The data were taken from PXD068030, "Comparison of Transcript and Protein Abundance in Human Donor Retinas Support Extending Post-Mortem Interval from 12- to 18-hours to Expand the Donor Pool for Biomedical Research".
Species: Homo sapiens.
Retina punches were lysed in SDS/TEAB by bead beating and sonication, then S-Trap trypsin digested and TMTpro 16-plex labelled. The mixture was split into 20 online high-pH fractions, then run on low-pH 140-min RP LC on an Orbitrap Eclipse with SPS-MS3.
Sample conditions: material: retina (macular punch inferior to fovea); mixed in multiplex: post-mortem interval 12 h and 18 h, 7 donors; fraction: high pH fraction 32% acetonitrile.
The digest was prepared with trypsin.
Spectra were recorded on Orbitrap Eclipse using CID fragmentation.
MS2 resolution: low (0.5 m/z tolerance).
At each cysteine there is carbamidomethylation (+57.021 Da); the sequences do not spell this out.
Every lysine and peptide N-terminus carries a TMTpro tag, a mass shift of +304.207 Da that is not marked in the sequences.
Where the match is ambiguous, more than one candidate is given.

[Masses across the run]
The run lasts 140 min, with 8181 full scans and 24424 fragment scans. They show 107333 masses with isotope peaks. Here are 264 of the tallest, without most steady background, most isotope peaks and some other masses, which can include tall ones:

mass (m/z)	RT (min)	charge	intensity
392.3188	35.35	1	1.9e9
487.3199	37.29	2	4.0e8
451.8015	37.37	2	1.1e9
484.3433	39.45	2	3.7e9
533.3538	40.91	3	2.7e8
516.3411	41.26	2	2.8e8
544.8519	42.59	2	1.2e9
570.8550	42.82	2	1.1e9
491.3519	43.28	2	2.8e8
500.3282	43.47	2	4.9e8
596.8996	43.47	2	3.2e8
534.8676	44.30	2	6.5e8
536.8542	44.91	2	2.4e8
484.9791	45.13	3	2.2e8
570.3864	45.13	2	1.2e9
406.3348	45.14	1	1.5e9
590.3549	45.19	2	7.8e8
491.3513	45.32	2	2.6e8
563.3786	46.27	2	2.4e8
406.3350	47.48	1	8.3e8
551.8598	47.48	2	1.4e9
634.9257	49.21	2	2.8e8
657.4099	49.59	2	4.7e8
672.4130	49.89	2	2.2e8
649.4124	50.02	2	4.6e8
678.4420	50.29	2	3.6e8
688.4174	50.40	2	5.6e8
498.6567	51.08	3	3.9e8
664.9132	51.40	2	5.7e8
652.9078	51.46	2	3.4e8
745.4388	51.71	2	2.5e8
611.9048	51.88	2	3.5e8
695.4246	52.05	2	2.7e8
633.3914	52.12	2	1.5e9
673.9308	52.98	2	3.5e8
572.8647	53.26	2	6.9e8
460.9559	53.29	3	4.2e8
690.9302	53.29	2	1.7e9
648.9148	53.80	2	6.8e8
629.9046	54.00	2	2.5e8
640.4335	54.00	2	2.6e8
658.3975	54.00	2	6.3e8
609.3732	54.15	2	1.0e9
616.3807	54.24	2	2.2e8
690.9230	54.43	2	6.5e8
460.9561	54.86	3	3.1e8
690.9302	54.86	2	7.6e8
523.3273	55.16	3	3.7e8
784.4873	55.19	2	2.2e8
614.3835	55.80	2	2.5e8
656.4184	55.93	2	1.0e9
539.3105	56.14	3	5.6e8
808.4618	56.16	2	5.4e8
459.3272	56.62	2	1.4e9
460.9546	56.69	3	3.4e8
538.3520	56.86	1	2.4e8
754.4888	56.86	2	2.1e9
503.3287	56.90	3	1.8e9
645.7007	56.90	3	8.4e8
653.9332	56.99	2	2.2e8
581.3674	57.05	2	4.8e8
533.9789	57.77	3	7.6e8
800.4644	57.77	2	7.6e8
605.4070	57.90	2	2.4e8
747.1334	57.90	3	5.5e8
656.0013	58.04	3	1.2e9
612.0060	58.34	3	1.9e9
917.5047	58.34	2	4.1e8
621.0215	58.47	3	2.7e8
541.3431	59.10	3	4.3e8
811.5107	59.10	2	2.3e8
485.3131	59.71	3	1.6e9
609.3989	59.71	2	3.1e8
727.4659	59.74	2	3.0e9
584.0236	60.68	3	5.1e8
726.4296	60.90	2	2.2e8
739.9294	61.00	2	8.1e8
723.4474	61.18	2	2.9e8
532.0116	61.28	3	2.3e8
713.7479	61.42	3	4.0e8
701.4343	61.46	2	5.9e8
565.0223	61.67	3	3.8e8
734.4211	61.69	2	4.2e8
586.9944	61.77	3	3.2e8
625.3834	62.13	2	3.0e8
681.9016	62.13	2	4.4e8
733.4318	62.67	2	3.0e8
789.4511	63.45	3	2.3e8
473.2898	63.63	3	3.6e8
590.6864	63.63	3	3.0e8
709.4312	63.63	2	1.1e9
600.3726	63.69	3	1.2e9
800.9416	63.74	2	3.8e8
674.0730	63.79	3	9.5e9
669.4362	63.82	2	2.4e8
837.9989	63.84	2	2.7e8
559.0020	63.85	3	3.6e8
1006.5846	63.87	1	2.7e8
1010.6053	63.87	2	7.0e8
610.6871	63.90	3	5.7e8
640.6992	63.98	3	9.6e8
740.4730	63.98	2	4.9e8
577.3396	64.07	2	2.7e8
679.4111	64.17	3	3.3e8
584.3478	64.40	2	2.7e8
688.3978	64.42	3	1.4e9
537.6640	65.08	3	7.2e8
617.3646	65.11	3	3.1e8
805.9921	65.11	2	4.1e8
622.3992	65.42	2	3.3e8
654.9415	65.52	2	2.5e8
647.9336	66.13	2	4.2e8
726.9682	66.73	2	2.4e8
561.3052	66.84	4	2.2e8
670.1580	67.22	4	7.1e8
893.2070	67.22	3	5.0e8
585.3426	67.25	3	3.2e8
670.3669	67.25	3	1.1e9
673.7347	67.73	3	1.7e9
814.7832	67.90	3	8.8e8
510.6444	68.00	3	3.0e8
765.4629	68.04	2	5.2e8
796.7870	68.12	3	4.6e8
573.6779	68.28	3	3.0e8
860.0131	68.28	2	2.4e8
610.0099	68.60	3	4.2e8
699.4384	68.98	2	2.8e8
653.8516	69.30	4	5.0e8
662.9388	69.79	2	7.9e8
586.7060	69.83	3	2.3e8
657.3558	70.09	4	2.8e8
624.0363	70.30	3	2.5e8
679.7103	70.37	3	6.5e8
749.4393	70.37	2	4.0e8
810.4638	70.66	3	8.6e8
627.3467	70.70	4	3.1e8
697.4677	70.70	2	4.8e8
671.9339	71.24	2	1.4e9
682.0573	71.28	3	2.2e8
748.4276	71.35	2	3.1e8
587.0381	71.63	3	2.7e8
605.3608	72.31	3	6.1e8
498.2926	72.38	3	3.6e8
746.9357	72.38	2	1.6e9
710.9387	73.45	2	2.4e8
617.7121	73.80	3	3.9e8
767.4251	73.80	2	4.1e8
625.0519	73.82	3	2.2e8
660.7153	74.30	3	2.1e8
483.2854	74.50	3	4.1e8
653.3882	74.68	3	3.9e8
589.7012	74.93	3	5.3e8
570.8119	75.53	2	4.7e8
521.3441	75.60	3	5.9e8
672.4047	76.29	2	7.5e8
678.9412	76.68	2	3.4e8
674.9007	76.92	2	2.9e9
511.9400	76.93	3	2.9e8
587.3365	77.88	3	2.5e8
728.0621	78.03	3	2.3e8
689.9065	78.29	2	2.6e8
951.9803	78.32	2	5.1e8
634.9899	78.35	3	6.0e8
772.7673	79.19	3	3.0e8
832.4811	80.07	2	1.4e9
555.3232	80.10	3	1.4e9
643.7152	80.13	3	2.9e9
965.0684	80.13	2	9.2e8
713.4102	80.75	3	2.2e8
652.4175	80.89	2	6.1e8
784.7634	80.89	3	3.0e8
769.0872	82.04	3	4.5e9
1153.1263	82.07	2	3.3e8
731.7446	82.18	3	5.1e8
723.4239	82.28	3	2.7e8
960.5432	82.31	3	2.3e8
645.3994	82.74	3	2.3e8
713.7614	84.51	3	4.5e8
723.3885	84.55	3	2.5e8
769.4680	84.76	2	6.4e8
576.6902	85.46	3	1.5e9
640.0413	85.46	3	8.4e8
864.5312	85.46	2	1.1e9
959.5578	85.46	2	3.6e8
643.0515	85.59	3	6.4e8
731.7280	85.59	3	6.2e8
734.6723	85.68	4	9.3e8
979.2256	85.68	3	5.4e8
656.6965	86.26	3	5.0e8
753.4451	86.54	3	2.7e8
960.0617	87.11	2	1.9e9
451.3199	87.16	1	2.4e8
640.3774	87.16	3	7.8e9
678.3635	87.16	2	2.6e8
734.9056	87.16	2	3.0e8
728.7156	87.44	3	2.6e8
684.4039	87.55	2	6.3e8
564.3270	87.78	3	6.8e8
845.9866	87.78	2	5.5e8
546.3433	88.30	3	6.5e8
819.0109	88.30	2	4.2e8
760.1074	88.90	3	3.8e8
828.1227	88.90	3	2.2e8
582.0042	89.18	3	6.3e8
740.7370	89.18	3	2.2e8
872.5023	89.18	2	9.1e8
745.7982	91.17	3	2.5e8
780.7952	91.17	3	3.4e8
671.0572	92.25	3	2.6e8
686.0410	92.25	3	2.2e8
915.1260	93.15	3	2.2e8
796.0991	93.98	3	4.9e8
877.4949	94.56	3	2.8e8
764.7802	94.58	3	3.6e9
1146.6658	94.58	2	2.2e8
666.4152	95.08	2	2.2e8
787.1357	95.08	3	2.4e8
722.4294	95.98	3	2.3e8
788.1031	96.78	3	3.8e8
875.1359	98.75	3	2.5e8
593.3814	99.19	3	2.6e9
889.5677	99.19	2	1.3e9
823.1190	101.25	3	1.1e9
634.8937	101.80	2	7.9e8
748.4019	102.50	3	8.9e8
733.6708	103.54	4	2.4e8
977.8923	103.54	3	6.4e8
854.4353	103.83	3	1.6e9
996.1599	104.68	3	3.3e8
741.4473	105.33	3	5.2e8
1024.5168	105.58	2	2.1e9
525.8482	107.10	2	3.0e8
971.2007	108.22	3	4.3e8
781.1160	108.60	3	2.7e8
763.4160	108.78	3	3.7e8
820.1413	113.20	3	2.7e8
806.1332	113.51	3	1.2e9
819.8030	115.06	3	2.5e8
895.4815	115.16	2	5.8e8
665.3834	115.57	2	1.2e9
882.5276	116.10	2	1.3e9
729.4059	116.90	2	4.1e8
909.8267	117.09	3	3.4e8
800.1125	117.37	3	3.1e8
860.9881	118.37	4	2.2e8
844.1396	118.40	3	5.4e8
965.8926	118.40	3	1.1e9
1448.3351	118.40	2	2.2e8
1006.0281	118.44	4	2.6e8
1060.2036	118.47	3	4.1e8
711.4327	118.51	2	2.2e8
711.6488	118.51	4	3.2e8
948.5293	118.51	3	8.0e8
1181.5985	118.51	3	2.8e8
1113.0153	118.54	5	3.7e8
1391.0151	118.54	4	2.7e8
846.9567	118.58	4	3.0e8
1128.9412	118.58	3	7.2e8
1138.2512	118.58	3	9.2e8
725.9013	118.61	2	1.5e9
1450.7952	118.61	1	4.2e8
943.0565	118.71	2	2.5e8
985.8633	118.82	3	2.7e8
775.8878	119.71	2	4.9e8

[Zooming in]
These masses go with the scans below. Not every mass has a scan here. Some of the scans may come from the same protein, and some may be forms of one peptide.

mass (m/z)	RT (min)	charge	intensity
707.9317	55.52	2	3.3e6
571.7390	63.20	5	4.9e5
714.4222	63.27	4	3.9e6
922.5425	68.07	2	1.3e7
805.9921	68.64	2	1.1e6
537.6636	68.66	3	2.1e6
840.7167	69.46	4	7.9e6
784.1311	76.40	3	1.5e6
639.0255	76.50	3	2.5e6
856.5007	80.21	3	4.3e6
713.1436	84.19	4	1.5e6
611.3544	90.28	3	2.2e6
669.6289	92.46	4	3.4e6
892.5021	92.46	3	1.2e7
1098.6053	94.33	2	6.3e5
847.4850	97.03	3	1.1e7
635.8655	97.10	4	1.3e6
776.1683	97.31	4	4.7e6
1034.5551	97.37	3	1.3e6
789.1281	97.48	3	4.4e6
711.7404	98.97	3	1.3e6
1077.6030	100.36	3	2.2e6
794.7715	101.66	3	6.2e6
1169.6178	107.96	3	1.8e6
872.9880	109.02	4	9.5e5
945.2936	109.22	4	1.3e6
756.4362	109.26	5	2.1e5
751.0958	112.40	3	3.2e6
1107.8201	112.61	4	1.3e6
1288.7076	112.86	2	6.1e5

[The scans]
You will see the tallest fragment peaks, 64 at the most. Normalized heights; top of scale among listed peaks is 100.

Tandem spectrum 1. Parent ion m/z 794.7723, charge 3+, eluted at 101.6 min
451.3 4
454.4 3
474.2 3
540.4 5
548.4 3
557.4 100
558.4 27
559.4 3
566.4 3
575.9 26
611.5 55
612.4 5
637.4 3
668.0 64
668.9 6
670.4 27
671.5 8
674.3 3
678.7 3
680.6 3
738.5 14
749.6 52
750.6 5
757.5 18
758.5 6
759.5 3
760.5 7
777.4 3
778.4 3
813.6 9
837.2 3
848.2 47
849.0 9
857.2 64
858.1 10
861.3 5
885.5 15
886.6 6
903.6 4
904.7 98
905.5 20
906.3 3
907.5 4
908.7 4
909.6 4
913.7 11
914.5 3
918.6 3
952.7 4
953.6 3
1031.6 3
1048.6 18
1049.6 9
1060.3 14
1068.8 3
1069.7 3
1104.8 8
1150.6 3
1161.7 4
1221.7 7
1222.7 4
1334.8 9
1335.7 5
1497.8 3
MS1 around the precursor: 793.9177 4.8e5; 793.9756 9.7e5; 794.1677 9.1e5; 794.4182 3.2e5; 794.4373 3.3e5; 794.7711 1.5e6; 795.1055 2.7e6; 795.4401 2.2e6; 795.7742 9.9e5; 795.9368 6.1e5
Peptide: LNDLFGDAALYQSLPTLAR
Confidence: near certain, 99%
Interpreted peaks: y5 557.4, y5 isotope 558.4, b8 2+ 575.9, b9 2+ 611.5, b10 2+ 668.0, y6 670.4, y6 isotope 671.5, y14 2+ 738.5, b11 2+ 749.6, y7 757.5, y7 isotope 758.5, b4 760.5, b12 2+ 813.6, b13-H2O 2+ 848.2, b13 2+ 857.2, y8 885.5, y8 isotope 886.6, b14-H2O 2+ 904.7, b5 907.5, b14 2+ 913.7, y9-NH3 1031.6, y9 1048.6, y9 isotope 1049.6, b17-H2O 2+ 1060.3, b8 1150.6, y10 1161.7, b9 1221.7, b9 isotope 1222.7, b10 1334.8, b10 isotope 1335.7, b11 1497.8

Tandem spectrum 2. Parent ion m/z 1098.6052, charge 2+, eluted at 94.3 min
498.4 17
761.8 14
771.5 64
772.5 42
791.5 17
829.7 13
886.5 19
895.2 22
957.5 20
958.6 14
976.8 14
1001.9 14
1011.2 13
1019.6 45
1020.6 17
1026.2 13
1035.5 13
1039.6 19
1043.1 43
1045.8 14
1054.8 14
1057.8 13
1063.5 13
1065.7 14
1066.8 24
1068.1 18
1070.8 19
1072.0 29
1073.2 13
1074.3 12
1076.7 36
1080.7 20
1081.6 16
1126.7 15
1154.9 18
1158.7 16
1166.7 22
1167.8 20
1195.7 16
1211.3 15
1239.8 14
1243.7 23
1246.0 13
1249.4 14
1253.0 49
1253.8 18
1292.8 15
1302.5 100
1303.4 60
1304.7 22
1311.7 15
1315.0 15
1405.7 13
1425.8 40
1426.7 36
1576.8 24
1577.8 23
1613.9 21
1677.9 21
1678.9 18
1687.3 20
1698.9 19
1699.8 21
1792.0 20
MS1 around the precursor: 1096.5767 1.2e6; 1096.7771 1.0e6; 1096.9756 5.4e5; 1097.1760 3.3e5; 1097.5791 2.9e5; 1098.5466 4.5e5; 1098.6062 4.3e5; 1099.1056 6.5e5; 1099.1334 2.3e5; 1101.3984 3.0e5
Peptide: TLTGNTFSLADCIPLLR
Confidence: near certain, 99%
Interpreted peaks: y4 498.4, y6 771.5, b5 791.5, y7 886.5, y8 957.5, y8 isotope 958.6, b7 1039.6, b8 1126.7, b9 1239.8, y11 1304.7, y12 1405.7, b11 1425.8, b11 isotope 1426.7, y14 1576.8, y14 isotope 1577.8, y15 1677.9, y15 isotope 1678.9, b13 1698.9, b13 isotope 1699.8

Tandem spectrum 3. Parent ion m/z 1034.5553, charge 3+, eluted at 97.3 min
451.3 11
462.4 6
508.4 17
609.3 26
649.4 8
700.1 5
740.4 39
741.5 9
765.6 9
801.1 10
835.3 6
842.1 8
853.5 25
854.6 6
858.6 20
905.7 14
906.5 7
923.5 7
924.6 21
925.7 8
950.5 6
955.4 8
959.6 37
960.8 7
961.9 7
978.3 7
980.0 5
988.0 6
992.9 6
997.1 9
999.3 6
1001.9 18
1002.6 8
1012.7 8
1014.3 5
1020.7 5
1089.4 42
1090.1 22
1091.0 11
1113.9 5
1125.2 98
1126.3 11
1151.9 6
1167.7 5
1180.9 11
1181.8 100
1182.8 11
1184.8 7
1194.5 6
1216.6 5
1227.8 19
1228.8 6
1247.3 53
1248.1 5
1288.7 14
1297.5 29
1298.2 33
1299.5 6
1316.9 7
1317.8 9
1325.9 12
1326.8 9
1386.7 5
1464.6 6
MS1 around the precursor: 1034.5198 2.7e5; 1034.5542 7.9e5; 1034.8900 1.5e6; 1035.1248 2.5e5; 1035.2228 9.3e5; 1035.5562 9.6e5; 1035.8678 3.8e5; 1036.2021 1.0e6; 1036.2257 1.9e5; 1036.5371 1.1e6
Peptide: KADCTITMADSDFLALMTGK
Confidence: near certain, 99%
Interpreted peaks: y1 451.3, b3 2+ 462.4, y2 508.4, y3 609.3, b6 2+ 649.4, b7 2+ 700.1, y4 740.4, y4 isotope 741.5, b8 2+ 765.6, b9 2+ 801.1, y5 853.5, y5 isotope 854.6, b10 2+ 858.6, b3 923.5, y6 924.6, y6 isotope 925.7, y15 2+ or b12 2+ 959.6, y7-NH3 1020.7, b14 2+ 1089.4, b15 2+ 1125.2, b16 2+ 1181.8, b17 2+ 1247.3, b18-H2O 2+ 1288.7, b18 2+ 1297.5, y10 1386.7

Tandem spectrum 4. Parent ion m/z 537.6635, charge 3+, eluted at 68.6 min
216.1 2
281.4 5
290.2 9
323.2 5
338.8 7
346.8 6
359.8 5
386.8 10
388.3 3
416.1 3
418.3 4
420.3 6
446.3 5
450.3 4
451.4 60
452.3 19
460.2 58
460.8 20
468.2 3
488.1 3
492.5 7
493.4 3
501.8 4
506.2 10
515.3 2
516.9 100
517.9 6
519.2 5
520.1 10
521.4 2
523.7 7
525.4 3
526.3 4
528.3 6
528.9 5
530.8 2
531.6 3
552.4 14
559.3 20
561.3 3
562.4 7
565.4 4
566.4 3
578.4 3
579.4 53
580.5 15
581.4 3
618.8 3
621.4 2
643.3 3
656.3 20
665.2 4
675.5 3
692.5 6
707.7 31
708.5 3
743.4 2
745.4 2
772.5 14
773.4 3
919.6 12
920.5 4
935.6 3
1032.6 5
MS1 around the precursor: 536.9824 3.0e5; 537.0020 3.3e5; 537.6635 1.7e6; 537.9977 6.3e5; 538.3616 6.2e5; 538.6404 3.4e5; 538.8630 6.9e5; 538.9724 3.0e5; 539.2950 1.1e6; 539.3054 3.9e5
Peptide: LPQEFLQK
Confidence: near certain, 99%
Interpreted peaks: y2 2+ 290.2, y3 2+ 346.8, b4 2+ 386.8, b1 418.3, y4 2+ 420.3, y1 451.4, y1 isotope 452.3, b5 2+ 460.2, b2 515.3, b6 2+ 516.9, y2-NH3 562.4, y2 579.4, y2 isotope 580.5, y3-NH3 675.5, y3 692.5, b4 772.5, b4 isotope 773.4, b5 919.6, b5 isotope 920.5, b6 1032.6

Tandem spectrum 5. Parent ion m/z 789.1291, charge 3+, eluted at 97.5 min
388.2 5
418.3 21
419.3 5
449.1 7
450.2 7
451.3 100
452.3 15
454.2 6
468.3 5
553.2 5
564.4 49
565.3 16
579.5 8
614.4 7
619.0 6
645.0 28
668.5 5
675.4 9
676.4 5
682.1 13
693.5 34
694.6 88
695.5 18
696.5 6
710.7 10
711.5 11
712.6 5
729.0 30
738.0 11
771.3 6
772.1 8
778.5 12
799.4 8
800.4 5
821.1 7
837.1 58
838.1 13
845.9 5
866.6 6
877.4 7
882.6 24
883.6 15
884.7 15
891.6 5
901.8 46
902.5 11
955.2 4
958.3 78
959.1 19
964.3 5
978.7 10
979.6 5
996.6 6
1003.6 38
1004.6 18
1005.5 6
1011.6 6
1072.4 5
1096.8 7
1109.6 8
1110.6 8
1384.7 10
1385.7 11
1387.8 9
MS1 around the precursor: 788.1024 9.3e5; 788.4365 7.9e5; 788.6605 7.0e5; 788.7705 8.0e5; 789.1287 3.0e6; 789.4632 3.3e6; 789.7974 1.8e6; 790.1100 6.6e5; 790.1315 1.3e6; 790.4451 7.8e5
Peptide: LPPYDIPGMVSVVELK
Confidence: near certain, 99%
Interpreted peaks: b1 418.3, b1 isotope 419.3, y1 451.3, y1 isotope 452.3, y2 564.4, y2 isotope 565.3, b8 2+ 579.5, b9 2+ 645.0, y3-H2O 675.4, y10 2+ 682.1, y3 693.5, b10 2+ 694.6, b11-H2O 2+ 729.0, b11 2+ 738.0, b12-H2O 2+ 778.5, b13 2+ 837.1, y13 2+ 877.4, y5 891.6, b14 2+ 901.8, b15 2+ 958.3, y6 978.7, y6 isotope 979.6, b6 1003.6, b6 isotope 1004.6, b10 1387.8

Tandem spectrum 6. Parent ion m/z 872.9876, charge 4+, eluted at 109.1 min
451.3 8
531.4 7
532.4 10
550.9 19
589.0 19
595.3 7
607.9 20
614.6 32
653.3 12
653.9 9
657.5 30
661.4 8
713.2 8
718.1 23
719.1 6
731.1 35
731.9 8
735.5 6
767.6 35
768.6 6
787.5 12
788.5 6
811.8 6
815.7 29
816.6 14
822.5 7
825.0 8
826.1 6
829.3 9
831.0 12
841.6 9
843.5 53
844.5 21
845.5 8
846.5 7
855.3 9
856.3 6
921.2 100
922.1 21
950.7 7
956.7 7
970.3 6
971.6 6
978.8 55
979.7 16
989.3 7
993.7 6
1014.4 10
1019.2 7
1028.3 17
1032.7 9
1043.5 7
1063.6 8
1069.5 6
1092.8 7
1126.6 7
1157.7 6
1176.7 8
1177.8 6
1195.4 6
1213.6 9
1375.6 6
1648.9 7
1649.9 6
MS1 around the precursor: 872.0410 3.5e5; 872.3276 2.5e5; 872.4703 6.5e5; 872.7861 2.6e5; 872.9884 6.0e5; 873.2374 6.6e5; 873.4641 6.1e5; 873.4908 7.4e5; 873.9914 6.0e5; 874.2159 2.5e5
Peptide: IIGFGSALLEEVDPNPAN(+0.98)FVGAGIIHTK
Confidence: likely, 70%
Could also be: IIGFGSALLEEVDPN(+0.98)PANFVGAGIIHTK [long shot, 15%]; other [long shot, 15%]
The fragments leave the site open.
Interpreted peaks for the leading candidate: y1 451.3, b2 531.4, b8 2+ 532.4, y8 2+ 550.9, b9 2+ 589.0, y15 3+ 614.6, b11 2+ 718.1, b4 735.5, y13 2+ 815.7, b13 2+ 825.0, y15 2+ 921.2, b7 950.7, y16 2+ 978.8, b17 2+ 1014.4, y17 2+ 1028.3, y7 1043.5, b8 1063.6, y18 2+ 1092.8, b9 1176.7, b9 isotope 1177.8, b20 2+ 1195.4, y20 2+ 1213.6, b13 1648.9, b13 isotope 1649.9

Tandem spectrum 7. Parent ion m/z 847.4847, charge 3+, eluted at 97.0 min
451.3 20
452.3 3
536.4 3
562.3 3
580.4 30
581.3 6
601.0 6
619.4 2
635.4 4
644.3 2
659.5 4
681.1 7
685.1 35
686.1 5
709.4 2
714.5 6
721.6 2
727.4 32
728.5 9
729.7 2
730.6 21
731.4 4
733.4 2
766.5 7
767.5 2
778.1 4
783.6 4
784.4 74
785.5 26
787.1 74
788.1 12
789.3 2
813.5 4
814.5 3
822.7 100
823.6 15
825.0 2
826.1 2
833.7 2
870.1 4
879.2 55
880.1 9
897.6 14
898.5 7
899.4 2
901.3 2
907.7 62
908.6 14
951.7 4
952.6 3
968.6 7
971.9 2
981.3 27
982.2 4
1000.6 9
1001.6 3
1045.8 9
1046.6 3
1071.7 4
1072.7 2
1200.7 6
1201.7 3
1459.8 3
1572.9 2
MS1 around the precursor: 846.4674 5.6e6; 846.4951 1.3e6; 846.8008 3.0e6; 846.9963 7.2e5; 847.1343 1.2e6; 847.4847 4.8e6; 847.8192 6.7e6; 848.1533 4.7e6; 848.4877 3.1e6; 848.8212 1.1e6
Peptide: QLIQGGVAECVLALGFEK
Confidence: near certain, 99%
Interpreted peaks: y1 451.3, y1 isotope 452.3, y2-H2O 562.3, y2 580.4, y2 isotope 581.3, b9 2+ 601.0, b3 659.5, b10 2+ 681.1, y3-H2O 709.4, y3 727.4, y3 isotope 728.5, b11 2+ 730.6, y4-H2O 766.5, b12-H2O 2+ 778.1, y4 784.4, y4 isotope 785.5, b12 2+ 787.1, b13-H2O 2+ 813.5, b13 2+ 822.7, b14-H2O 2+ 870.1, b14 2+ 879.2, y5 897.6, b15 2+ 907.7, y6 968.6, b16 2+ 981.3, b7 1000.6, b7 isotope 1001.6, b17 2+ or y17-H2O 2+ 1045.8, b8 1071.7, b8 isotope 1072.7, b9 1200.7, b9 isotope 1201.7, b11 1459.8, b12 1572.9

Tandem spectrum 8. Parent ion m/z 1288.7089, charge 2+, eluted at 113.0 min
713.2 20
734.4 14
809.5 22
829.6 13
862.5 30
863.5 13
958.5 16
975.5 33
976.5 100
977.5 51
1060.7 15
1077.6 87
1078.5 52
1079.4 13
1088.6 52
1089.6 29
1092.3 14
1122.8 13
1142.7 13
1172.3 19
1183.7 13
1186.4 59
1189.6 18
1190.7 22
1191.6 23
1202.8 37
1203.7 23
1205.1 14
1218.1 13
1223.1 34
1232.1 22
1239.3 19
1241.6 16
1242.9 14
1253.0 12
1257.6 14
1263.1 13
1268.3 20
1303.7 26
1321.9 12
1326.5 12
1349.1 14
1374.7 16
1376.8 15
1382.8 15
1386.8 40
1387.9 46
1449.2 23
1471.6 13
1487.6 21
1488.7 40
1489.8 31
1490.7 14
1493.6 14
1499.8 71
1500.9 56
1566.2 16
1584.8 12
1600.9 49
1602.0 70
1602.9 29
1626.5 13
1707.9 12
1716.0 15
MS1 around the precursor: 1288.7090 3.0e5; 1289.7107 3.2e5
Peptide: VGCLQLINALITPAEELDFR
Confidence: very likely, 90%
Interpreted peaks: b4 734.4, b5 862.5, b5 isotope 863.5, b6-NH3 or y8-H2O 958.5, b6 975.5, y8 976.5, y8 isotope 977.5, a7 1060.7, y9 1077.6, y9 isotope 1078.5, b7 1088.6, b7 isotope 1089.6, y10 1190.7, b8 1202.8, b8 isotope 1203.7, y11 1303.7, y12 1374.7, b10 1386.8, y13 1488.7, y13 isotope 1489.8, b11 1499.8, b11 isotope 1500.9, y14-NH3 1584.8, b12 1600.9, y14 1602.0, y14 isotope 1602.9

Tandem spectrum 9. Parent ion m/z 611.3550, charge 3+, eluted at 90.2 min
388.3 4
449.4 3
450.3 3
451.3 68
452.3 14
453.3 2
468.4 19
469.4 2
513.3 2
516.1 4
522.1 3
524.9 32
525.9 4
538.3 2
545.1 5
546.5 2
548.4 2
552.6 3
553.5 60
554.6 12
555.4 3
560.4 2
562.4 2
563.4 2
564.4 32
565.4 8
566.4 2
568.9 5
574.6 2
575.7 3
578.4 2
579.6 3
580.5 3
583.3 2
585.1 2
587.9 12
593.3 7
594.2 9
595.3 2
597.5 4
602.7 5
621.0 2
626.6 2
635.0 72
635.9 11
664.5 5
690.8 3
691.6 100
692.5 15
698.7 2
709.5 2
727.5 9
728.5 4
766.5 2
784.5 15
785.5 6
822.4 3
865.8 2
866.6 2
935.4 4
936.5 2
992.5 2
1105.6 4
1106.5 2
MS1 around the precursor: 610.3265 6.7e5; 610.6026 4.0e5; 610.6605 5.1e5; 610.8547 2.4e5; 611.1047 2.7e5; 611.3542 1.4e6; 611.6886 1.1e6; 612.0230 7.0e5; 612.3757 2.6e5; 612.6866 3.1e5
Peptide: CVEEILGYLK
Confidence: near certain, 99%
Interpreted peaks: y5 2+ 449.4, y1 451.3, y1 isotope 452.3, b5 2+ 468.4, b6 2+ 524.9, b7 2+ 553.5, y2 564.4, y2 isotope 565.4, y8 2+ or b8 2+ 635.0, b9 2+ 691.6, y3 727.5, y3 isotope 728.5, y4-H2O 766.5, y4 784.5, y4 isotope 785.5, b4 822.4, b5 935.4, b5 isotope 936.5, b7 1105.6, b7 isotope 1106.5

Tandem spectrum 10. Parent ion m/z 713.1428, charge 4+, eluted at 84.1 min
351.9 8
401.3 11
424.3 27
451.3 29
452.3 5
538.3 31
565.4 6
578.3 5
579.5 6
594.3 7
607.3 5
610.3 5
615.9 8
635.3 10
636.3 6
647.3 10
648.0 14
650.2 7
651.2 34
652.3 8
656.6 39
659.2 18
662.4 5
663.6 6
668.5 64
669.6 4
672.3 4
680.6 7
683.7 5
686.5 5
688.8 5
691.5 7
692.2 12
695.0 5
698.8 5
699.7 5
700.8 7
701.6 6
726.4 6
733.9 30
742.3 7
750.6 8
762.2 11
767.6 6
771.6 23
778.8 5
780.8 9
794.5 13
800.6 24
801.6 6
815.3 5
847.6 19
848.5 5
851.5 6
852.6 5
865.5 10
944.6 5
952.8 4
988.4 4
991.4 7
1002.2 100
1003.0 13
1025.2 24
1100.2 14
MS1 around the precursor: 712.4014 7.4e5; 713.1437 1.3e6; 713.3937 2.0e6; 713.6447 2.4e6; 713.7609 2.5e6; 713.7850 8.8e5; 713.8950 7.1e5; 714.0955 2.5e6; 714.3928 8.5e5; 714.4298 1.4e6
Peptide: FLHVPDTFEGHFDGVPVISK
Confidence: near certain, 99%
Interpreted peaks: b4 2+ 401.3, a1 or y5 2+ 424.3, y1 451.3, y2 538.3, b2 565.4, b14 3+ 635.3, y3 651.2, y3 isotope 652.3, b15 3+ 668.5, b17 3+ 733.9, y4 750.6, b18 3+ 771.6, b19 3+ 800.6, y5 847.6, y5 isotope 848.5, b15 2+ 1002.2, y16 2+ 1025.2, b17 2+ 1100.2

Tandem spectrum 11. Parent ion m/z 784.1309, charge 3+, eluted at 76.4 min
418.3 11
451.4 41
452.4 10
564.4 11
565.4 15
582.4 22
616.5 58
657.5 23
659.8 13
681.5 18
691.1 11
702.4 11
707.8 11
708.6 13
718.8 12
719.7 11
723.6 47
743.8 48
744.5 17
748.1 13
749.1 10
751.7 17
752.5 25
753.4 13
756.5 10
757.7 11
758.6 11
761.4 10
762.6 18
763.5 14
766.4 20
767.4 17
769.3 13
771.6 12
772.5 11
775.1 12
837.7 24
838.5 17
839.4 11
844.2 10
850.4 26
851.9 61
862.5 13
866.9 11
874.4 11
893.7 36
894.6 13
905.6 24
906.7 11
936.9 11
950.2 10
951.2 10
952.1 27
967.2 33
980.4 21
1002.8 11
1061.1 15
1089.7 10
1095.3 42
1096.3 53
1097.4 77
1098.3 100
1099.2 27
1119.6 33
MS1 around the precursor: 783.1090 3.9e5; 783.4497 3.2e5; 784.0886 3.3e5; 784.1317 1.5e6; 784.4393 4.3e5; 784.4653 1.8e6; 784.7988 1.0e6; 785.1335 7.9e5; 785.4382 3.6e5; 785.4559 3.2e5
Peptide: ICVLDVDLQGVRNIK
Confidence: very likely, 90%
Interpreted peaks: b1 418.3, y1 451.4, y1 isotope 452.4, y2 564.4, y8 2+ 616.5, y10 2+ 723.6, b13 2+ 893.7, b5 905.6, b5 isotope 906.7, y14 2+ 967.2, b7 1119.6

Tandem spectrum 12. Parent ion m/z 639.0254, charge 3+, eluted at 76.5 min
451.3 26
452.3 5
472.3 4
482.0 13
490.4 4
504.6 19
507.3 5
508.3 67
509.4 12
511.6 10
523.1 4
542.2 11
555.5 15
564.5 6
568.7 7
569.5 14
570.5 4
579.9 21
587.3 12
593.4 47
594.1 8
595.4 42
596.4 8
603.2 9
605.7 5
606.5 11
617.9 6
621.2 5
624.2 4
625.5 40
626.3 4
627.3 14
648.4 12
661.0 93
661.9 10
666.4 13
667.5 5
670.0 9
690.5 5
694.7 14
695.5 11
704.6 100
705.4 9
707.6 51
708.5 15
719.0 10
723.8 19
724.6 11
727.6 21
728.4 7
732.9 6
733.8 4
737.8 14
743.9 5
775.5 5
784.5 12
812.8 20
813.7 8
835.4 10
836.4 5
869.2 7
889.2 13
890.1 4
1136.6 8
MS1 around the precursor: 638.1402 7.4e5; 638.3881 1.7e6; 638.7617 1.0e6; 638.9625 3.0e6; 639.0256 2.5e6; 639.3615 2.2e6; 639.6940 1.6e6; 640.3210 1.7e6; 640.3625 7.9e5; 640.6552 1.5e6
Peptide: GQITMWDLASGK
Confidence: near certain, 99%
Interpreted peaks: y1 451.3, y1 isotope 452.3, b2-H2O 472.3, y2 508.3, y2 isotope 509.4, b6 2+ 511.6, y3 595.4, y3 isotope 596.4, y8 2+ 606.5, b8 2+ 625.5, b9 2+ 661.0, y4 666.4, y4 isotope 667.5, b10 2+ or b4 704.6, b11 2+ 732.9, b5 835.4, b5 isotope 836.4, b7 1136.6

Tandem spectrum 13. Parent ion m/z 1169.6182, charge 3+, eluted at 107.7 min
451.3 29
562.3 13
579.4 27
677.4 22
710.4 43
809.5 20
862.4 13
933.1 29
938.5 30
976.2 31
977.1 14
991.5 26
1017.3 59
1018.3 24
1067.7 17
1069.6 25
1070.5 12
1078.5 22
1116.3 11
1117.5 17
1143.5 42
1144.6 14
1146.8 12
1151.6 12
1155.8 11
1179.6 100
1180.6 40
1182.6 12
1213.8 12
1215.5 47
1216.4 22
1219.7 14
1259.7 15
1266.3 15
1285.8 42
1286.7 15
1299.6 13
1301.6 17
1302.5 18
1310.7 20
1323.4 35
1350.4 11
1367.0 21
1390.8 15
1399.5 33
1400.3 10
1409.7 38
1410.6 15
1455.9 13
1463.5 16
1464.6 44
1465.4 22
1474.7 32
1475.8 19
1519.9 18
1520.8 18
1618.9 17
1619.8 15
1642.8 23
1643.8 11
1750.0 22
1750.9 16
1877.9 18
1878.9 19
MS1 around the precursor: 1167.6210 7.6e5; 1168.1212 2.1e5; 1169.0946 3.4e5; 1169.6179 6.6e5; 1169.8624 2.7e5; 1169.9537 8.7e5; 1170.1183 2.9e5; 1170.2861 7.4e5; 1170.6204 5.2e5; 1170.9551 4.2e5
Peptide: SVADGQESTPPTPAPTSGIVGALMEVMQK
Confidence: near certain, 99%
Interpreted peaks: y1 451.3, b3 562.3, y2 579.4, b4 677.4, y3 710.4, y4 809.5, b6 862.4, y15 2+ 933.1, y5 938.5, b7 991.5, y17 2+ 1017.3, y18 2+ 1067.7, y6 1069.6, y6 isotope 1070.5, b8 1078.5, y19 2+ 1116.3, a9 1151.6, y20-H2O 2+ 1155.8, b9 1179.6, b9 isotope 1180.6, y7 1182.6, y21 2+ 1215.5, b23 2+ 1219.7, b10-NH3 1259.7, y9 1310.7, y23 2+ 1323.4, b26 2+ 1399.5, y10 1409.7, y10 isotope 1410.6, b27-H2O 2+ 1455.9, b27 2+ 1464.6, b12 1474.7, b12 isotope 1475.8, b28-H2O 2+ 1519.9, b14 1642.8, b14 isotope 1643.8, y14-H2O 1750.0, y14-H2O isotope 1750.9

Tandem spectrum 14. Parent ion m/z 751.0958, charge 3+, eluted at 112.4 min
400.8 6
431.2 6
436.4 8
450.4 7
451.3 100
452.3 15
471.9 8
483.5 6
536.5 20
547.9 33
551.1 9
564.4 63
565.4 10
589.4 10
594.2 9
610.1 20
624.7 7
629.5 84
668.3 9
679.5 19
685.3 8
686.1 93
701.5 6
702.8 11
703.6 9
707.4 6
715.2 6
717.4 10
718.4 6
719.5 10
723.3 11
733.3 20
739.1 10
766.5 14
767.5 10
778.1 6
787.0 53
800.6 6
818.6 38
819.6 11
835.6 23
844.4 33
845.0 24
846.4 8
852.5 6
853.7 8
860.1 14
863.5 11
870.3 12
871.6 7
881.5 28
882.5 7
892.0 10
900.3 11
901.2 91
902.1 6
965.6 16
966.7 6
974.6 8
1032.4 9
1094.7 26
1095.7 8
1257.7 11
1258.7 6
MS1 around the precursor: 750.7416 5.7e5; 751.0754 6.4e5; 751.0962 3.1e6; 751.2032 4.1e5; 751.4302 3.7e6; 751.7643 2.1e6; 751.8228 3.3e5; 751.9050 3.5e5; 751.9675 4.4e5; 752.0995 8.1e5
Peptide: SLTLVFEYLDSDLK
Confidence: near certain, 99%
Interpreted peaks: y1 451.3, y1 isotope 452.3, b7 2+ 547.9, y2 564.4, y2 isotope 565.4, b8 2+ 629.5, y3 679.5, b9 2+ 686.1, b4-H2O 701.5, y9 2+ 717.4, b4 719.5, y4 766.5, b11-H2O 2+ 778.1, b11 2+ 787.0, b5-H2O 800.6, b5 818.6, b5 isotope 819.6, b12-H2O 2+ 835.6, b12 2+ 844.4, y5-H2O 863.5, y5 881.5, y5 isotope 882.5, b13-H2O 2+ 892.0, b13 2+ 901.2, b6 965.6, b6 isotope 966.7, b7 1094.7, b7 isotope 1095.7, b8 1257.7, b8 isotope 1258.7

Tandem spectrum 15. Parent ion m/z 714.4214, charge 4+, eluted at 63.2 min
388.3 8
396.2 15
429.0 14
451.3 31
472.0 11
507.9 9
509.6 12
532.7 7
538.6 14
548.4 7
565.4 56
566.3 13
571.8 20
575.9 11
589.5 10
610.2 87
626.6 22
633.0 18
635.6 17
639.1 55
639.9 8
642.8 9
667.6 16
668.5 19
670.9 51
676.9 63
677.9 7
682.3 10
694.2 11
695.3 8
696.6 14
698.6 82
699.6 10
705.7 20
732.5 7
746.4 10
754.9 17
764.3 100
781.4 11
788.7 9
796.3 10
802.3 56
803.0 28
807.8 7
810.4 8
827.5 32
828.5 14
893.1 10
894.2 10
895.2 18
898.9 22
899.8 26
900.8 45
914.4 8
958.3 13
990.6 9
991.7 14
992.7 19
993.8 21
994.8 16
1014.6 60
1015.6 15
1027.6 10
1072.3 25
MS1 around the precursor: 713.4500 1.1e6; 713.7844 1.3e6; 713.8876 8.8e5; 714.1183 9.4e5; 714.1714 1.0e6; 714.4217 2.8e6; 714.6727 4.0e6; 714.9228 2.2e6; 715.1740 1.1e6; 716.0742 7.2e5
Peptide: KKDEISVDSLDFNK
Confidence: very likely, 95%
Interpreted peaks: y1 451.3, y2-NH3 548.4, y2 565.4, y2 isotope 566.3, y7 2+ or b7 3+ 571.8, b8 3+ 610.2, b9 3+ 639.1, b10 3+ 676.9, b5 2+ or b12 3+ 764.3, b13 3+ 802.3, b6 2+ 807.8, y4-NH3 810.4, y4 827.5, y4 isotope 828.5, b9 2+ 958.3, b10 2+ 1014.6, y6 1027.6, b11 2+ 1072.3

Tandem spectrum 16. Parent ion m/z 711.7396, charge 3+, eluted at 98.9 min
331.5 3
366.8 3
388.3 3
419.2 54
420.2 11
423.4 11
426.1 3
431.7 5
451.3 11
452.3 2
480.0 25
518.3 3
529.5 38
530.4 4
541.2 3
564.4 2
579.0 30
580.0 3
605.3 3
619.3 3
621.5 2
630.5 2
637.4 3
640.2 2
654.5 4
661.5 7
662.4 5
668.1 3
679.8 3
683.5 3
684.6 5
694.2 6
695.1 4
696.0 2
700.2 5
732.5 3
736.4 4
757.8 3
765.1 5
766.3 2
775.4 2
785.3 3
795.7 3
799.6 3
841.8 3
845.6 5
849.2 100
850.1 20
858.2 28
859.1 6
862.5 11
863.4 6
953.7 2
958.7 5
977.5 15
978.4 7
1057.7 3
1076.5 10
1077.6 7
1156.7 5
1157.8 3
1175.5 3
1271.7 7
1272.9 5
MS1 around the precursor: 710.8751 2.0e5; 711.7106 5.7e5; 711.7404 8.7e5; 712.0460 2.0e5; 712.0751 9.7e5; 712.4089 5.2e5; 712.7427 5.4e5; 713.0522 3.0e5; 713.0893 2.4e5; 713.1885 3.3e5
Peptide: SAGVLLLVVDPCSVPFR
Confidence: near certain, 99%
Interpreted peaks: y3 419.2, y3 isotope 420.2, b6 2+ 423.4, y4 518.3, b8 2+ 529.5, b9 2+ 579.0, y5 605.3, b4 619.3, b5 732.5, b6 845.6, b14-H2O 2+ 849.2, b14 2+ 858.2, y7 862.5, y7 isotope 863.4, b7 958.7, y8 977.5, y8 isotope 978.4, b8 1057.7, y9 1076.5, y9 isotope 1077.6, b9 1156.7, b9 isotope 1157.8, y10 1175.5, b10 1271.7, b10 isotope 1272.9

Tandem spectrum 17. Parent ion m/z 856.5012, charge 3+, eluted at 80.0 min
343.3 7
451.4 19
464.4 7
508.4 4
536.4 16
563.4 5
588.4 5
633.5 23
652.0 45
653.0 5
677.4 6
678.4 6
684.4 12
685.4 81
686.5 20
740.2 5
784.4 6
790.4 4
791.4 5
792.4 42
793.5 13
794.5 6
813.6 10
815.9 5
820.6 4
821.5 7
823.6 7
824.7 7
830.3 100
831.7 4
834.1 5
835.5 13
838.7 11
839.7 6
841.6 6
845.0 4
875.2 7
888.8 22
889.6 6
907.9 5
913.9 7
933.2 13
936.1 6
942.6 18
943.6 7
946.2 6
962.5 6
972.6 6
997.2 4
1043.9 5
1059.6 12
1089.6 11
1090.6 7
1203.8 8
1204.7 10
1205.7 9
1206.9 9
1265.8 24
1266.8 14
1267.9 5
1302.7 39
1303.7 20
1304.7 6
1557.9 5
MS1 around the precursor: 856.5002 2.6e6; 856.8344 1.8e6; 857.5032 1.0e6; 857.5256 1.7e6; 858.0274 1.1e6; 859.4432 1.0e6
Peptide: GIMADPTVNVPLLGTVPHK
Confidence: near certain, 99%
Interpreted peaks: y3 2+ 343.3, y1 451.4, y9 2+ 633.5, b10 2+ 652.0, b4 677.4, y3 685.4, y3 isotope 686.5, y11 2+ 740.2, y4 784.4, b5 792.4, b5 isotope 793.5, b13 2+ 813.6, y14 2+ 888.8, b16-H2O 2+ 933.2, y6 942.6, y6 isotope 943.6, y15 2+ 946.2, a7 962.5, b8 1089.6, b8 isotope 1090.6, b9 1203.8, y9 1265.8, y9 isotope 1266.8, b10 1302.7, b10 isotope 1303.7

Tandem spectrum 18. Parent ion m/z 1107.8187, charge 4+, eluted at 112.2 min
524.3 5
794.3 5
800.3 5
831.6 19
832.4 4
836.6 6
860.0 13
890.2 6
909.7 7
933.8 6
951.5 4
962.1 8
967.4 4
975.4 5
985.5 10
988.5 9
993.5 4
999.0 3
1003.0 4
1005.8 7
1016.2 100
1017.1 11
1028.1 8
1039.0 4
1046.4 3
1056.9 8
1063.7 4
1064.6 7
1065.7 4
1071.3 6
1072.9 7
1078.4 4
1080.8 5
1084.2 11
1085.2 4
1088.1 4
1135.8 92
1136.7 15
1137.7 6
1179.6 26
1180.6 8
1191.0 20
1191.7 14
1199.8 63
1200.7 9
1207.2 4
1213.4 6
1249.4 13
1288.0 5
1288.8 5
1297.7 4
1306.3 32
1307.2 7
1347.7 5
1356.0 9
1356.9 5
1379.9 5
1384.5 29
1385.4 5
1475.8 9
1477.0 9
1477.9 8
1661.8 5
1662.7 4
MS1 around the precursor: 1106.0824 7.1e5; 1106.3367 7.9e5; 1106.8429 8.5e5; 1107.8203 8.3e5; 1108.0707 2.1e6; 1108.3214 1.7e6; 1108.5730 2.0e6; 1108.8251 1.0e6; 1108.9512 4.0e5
Peptide: ALEAFDLDPAQWGVNVQPYSGSPANLAVYTALLQPHDR
Confidence: very likely, 90%
Interpreted peaks: y4 524.3, b12 2+ 831.6, b5 836.6, b13 2+ 860.0, y16 2+ 890.2, b6 951.5, y18 2+ 962.1, y27 3+ 985.5, y19 2+ 1005.8, b16 2+ 1016.2, b7 1064.6, b7 isotope 1065.7, y30 3+ 1084.2, y21 2+ 1135.8, b8 1179.6, b8 isotope 1180.6, y22-H2O 2+ or y22-NH3 2+ 1191.0, y22 2+ 1199.8, y23 2+ 1249.4, y24 2+ 1306.3, b10 1347.7, y25 2+ 1356.0, y26 2+ 1384.5, b11 1475.8, b12 1661.8, b12 isotope 1662.7

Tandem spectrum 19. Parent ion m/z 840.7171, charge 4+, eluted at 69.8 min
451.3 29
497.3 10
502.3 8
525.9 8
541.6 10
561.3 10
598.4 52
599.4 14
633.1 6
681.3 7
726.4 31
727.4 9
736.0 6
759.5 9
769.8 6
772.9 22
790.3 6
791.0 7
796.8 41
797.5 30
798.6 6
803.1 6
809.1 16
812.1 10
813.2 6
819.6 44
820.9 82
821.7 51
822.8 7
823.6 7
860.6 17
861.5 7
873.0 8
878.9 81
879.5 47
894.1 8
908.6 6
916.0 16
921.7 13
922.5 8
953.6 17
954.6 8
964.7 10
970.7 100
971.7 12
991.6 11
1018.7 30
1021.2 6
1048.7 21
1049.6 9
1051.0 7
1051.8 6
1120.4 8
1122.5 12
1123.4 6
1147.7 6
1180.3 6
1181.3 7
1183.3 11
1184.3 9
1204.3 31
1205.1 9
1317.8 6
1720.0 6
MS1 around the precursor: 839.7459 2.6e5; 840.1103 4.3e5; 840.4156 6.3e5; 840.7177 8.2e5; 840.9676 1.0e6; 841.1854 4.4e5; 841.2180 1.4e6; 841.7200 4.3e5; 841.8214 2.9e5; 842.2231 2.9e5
Peptide: GTMSLQAGASKPDENPTINLQFK
Confidence: near certain, 99%
Interpreted peaks: y1 451.3, b7 2+ 497.3, b9 2+ 561.3, y2 598.4, y2 isotope 599.4, y8 2+ 633.1, b4 681.3, y3 726.4, y3 isotope 727.4, y11-H2O 2+ 803.1, y11 2+ or b11-H2O 2+ 812.1, b11 2+ 820.9, y12 2+ or b12-H2O 2+ 860.6, y19 3+ 894.1, y5 953.6, y5 isotope 954.6, b14 2+ 991.6, b15 2+ or y6-H2O 1048.7, y14 2+ 1120.4, b17 2+ 1147.7, b18 2+ 1204.3, b20 2+ 1317.8

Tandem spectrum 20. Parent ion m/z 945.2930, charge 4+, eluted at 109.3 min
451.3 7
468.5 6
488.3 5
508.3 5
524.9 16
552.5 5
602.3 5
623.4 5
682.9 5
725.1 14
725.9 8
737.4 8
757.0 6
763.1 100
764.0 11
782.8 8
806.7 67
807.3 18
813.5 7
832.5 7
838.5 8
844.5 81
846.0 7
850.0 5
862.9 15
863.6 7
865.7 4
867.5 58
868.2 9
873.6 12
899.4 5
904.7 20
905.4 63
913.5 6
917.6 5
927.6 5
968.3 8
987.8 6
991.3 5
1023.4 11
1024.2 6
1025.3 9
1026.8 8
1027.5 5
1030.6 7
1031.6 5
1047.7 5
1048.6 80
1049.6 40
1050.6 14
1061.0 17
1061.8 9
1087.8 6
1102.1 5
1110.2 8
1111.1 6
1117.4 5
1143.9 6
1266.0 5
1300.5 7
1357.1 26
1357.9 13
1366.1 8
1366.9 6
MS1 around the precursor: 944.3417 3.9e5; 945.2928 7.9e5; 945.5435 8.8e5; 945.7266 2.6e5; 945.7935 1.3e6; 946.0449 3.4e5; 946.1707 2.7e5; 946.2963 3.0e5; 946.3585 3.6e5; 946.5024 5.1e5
Peptide: EIIEVQKDPEALAQLMLSIPLTNDGK
Confidence: very likely, 90%
Interpreted peaks: y1 451.3, y2 508.3, y7 2+ 524.9, y3 623.4, b7 2+ 725.1, y4 737.4, b8 2+ 782.8, y5 838.5, y13 2+ 867.5, b12 2+ 987.8, b13 2+ 1023.4, y7-H2O 1030.6, y7 1048.6, y7 isotope 1049.6, b17 2+ 1266.0, b19-H2O 2+ 1357.1

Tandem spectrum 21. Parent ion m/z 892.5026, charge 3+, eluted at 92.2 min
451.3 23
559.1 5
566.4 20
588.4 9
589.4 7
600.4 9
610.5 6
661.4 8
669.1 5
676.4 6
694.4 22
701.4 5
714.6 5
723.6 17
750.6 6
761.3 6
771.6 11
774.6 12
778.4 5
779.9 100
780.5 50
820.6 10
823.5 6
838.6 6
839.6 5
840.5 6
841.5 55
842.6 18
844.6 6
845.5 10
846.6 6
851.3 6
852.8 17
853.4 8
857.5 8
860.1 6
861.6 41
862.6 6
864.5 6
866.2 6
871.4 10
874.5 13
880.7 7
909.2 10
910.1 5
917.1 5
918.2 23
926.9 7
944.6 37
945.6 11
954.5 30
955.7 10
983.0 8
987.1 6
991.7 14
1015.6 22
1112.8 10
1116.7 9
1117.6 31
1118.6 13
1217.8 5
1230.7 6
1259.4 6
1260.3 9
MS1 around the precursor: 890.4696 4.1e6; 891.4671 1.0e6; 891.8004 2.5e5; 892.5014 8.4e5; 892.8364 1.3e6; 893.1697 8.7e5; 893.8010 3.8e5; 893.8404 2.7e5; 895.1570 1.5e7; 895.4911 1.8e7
Peptide: ENIIAVATTNNLYIFQDK
Confidence: near certain, 99%
Interpreted peaks: y1 451.3, y2 566.4, b9-H2O 2+ 600.4, b3 661.4, y3-H2O 676.4, y3 694.4, b11 2+ 723.6, b4 774.6, b12 2+ 779.9, y4-H2O 823.5, y4 841.5, y4 isotope 842.6, b5 845.5, b5 isotope 846.6, b13-H2O 2+ 852.8, y12-H2O 2+ 857.5, b13 2+ 861.6, b14-H2O 2+ 909.2, b14 2+ 918.2, b6 944.6, b6 isotope 945.6, y5 954.5, y5 isotope 955.7, b15 2+ 991.7, b7 1015.6, b8 1116.7, y6 1117.6, y6 isotope 1118.6, b9 1217.8, y7 1230.7

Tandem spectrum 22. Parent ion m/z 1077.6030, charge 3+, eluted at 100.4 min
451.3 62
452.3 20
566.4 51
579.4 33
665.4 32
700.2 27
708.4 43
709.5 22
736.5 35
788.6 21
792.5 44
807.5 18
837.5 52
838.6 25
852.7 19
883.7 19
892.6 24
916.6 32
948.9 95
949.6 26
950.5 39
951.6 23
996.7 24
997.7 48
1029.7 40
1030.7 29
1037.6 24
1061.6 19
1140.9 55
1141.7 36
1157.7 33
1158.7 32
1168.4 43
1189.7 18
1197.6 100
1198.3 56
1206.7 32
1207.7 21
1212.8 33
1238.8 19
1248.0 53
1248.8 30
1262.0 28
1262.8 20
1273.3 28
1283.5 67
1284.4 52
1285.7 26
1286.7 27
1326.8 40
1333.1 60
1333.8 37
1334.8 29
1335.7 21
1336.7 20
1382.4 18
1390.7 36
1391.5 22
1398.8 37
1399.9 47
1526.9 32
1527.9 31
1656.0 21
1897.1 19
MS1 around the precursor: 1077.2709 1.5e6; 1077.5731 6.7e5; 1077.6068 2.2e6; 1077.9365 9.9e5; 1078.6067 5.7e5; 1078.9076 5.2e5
Peptide: LQLEQIQQLQ(+0.98)QQLQQQLEEQK
Confidence: long shot, 35%
Could also be: LQLEQIQQLQQ(+0.98)QLQQQLEEQK [long shot, 25%]; LQLEQIQQ(+0.98)LQQQLQQQLEEQK [long shot, 10%]; LQLEQIQQLQQQ(+0.98)LQQQLEEQK [long shot, 10%]; other [long shot, 20%]
The fragments leave the site open.
Interpreted peaks for the leading candidate: y1 451.3, y1 isotope 452.3, y2 579.4, b9 2+ 700.2, y3 708.4, y3 isotope 709.5, y10 2+ or b4 788.6, y4 837.5, y4 isotope 838.6, y11 2+ 852.7, b12-H2O 2+ 883.7, b12 2+ 892.6, b5 916.6, b13 2+ 948.9, y5 950.5, y5 isotope 951.6, b6 1029.7, b6 isotope 1030.7, y14 2+ 1037.6, y6-NH3 1061.6, b7 1157.7, y7-NH3 1189.7, b17 2+ 1197.6, y7 1206.7, y7 isotope 1207.7, b18 2+ 1262.0, b8 1285.7, y18 2+ 1286.7, b19 2+ 1326.8, y8 1334.8, y8 isotope 1335.7, b20 2+ 1390.7, b9 1398.8, b11 1656.0, b13 1897.1

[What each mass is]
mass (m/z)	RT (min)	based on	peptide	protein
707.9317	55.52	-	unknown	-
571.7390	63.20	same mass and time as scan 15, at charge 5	KKDEISVDSLDFNK	PPP2R2A
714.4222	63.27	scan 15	KKDEISVDSLDFNK	PPP2R2A
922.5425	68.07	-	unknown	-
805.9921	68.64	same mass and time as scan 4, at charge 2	LPQEFLQK	CDK18
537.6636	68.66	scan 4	LPQEFLQK	CDK18
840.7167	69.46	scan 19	GTMSLQAGASKPDENPTINLQFK	AP3M2
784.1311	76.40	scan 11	ICVLDVDLQGVRNIK	GUK1
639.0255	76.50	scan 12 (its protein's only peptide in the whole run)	GQITMWDLASGK	VPS8 (rests on one peptide)
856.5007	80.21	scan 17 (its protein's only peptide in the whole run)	GIMADPTVNVPLLGTVPHK	WIF1 (rests on one peptide)
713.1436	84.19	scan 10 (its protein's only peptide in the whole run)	FLHVPDTFEGHFDGVPVISK	ITIH2 (rests on one peptide)
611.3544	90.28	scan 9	CVEEILGYLK	HTT
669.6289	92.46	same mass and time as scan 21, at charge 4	ENIIAVATTNNLYIFQDK	PPP2R2A
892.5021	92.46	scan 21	ENIIAVATTNNLYIFQDK	PPP2R2A
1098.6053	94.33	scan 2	TLTGNTFSLADCIPLLR	HTT
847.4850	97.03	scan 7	QLIQGGVAECVLALGFEK	SCP2
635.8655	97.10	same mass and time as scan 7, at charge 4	QLIQGGVAECVLALGFEK	SCP2
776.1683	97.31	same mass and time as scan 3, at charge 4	KADCTITMADSDFLALMTGK	SCP2
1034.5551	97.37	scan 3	KADCTITMADSDFLALMTGK	SCP2
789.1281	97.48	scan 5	LPPYDIPGMVSVVELK	NUP160
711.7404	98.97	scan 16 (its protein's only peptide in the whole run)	SAGVLLLVVDPCSVPFR	CEMIP2 (rests on one peptide)
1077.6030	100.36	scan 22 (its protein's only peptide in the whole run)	LQLEQIQQLQ(+0.98)QQLQQQLEEQK (site uncertain)	BSN (rests on one peptide)
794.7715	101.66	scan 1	LNDLFGDAALYQSLPTLAR	HTT
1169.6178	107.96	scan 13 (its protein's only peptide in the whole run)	SVADGQESTPPTPAPTSGIVGALMEVMQK	WASL (rests on one peptide)
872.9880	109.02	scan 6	IIGFGSALLEEVDPNPAN(+0.98)FVGAGIIHTK (site uncertain)	AP2A2
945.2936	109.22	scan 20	EIIEVQKDPEALAQLMLSIPLTNDGK	APPL2
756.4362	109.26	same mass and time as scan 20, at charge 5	EIIEVQKDPEALAQLMLSIPLTNDGK	APPL2
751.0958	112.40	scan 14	SLTLVFEYLDSDLK	CDK18
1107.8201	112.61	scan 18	ALEAFDLDPAQWGVNVQPYSGSPANLAVYTALLQPHDR	SHMT2
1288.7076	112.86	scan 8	VGCLQLINALITPAEELDFR	DIAPH1

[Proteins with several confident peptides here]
- Scans 1, 2 and 9: 3 peptides of Huntingtin (HTT, P42858). These scans cover residues 796-812, 1289-1298 and 2205-2223 of its 3142 residues.
- Scans 3 and 7: 2 peptides of Sterol carrier protein 2 (SCP2, P22307). These scans cover residues 106-123 and 492-511 of its 547 residues.
- Scans 4 and 14: 2 peptides of Cyclin-dependent kinase 18 (CDK18, Q07002). These scans cover residues 105-112 and 214-227 of its 474 residues.
- Scans 15 and 21: 2 peptides of Serine/threonine-protein phosphatase 2A 55 kDa regulatory subunit B alpha isoform (PPP2R2A, P63151). These scans cover residues 404-417 and 428-445 of its 447 residues.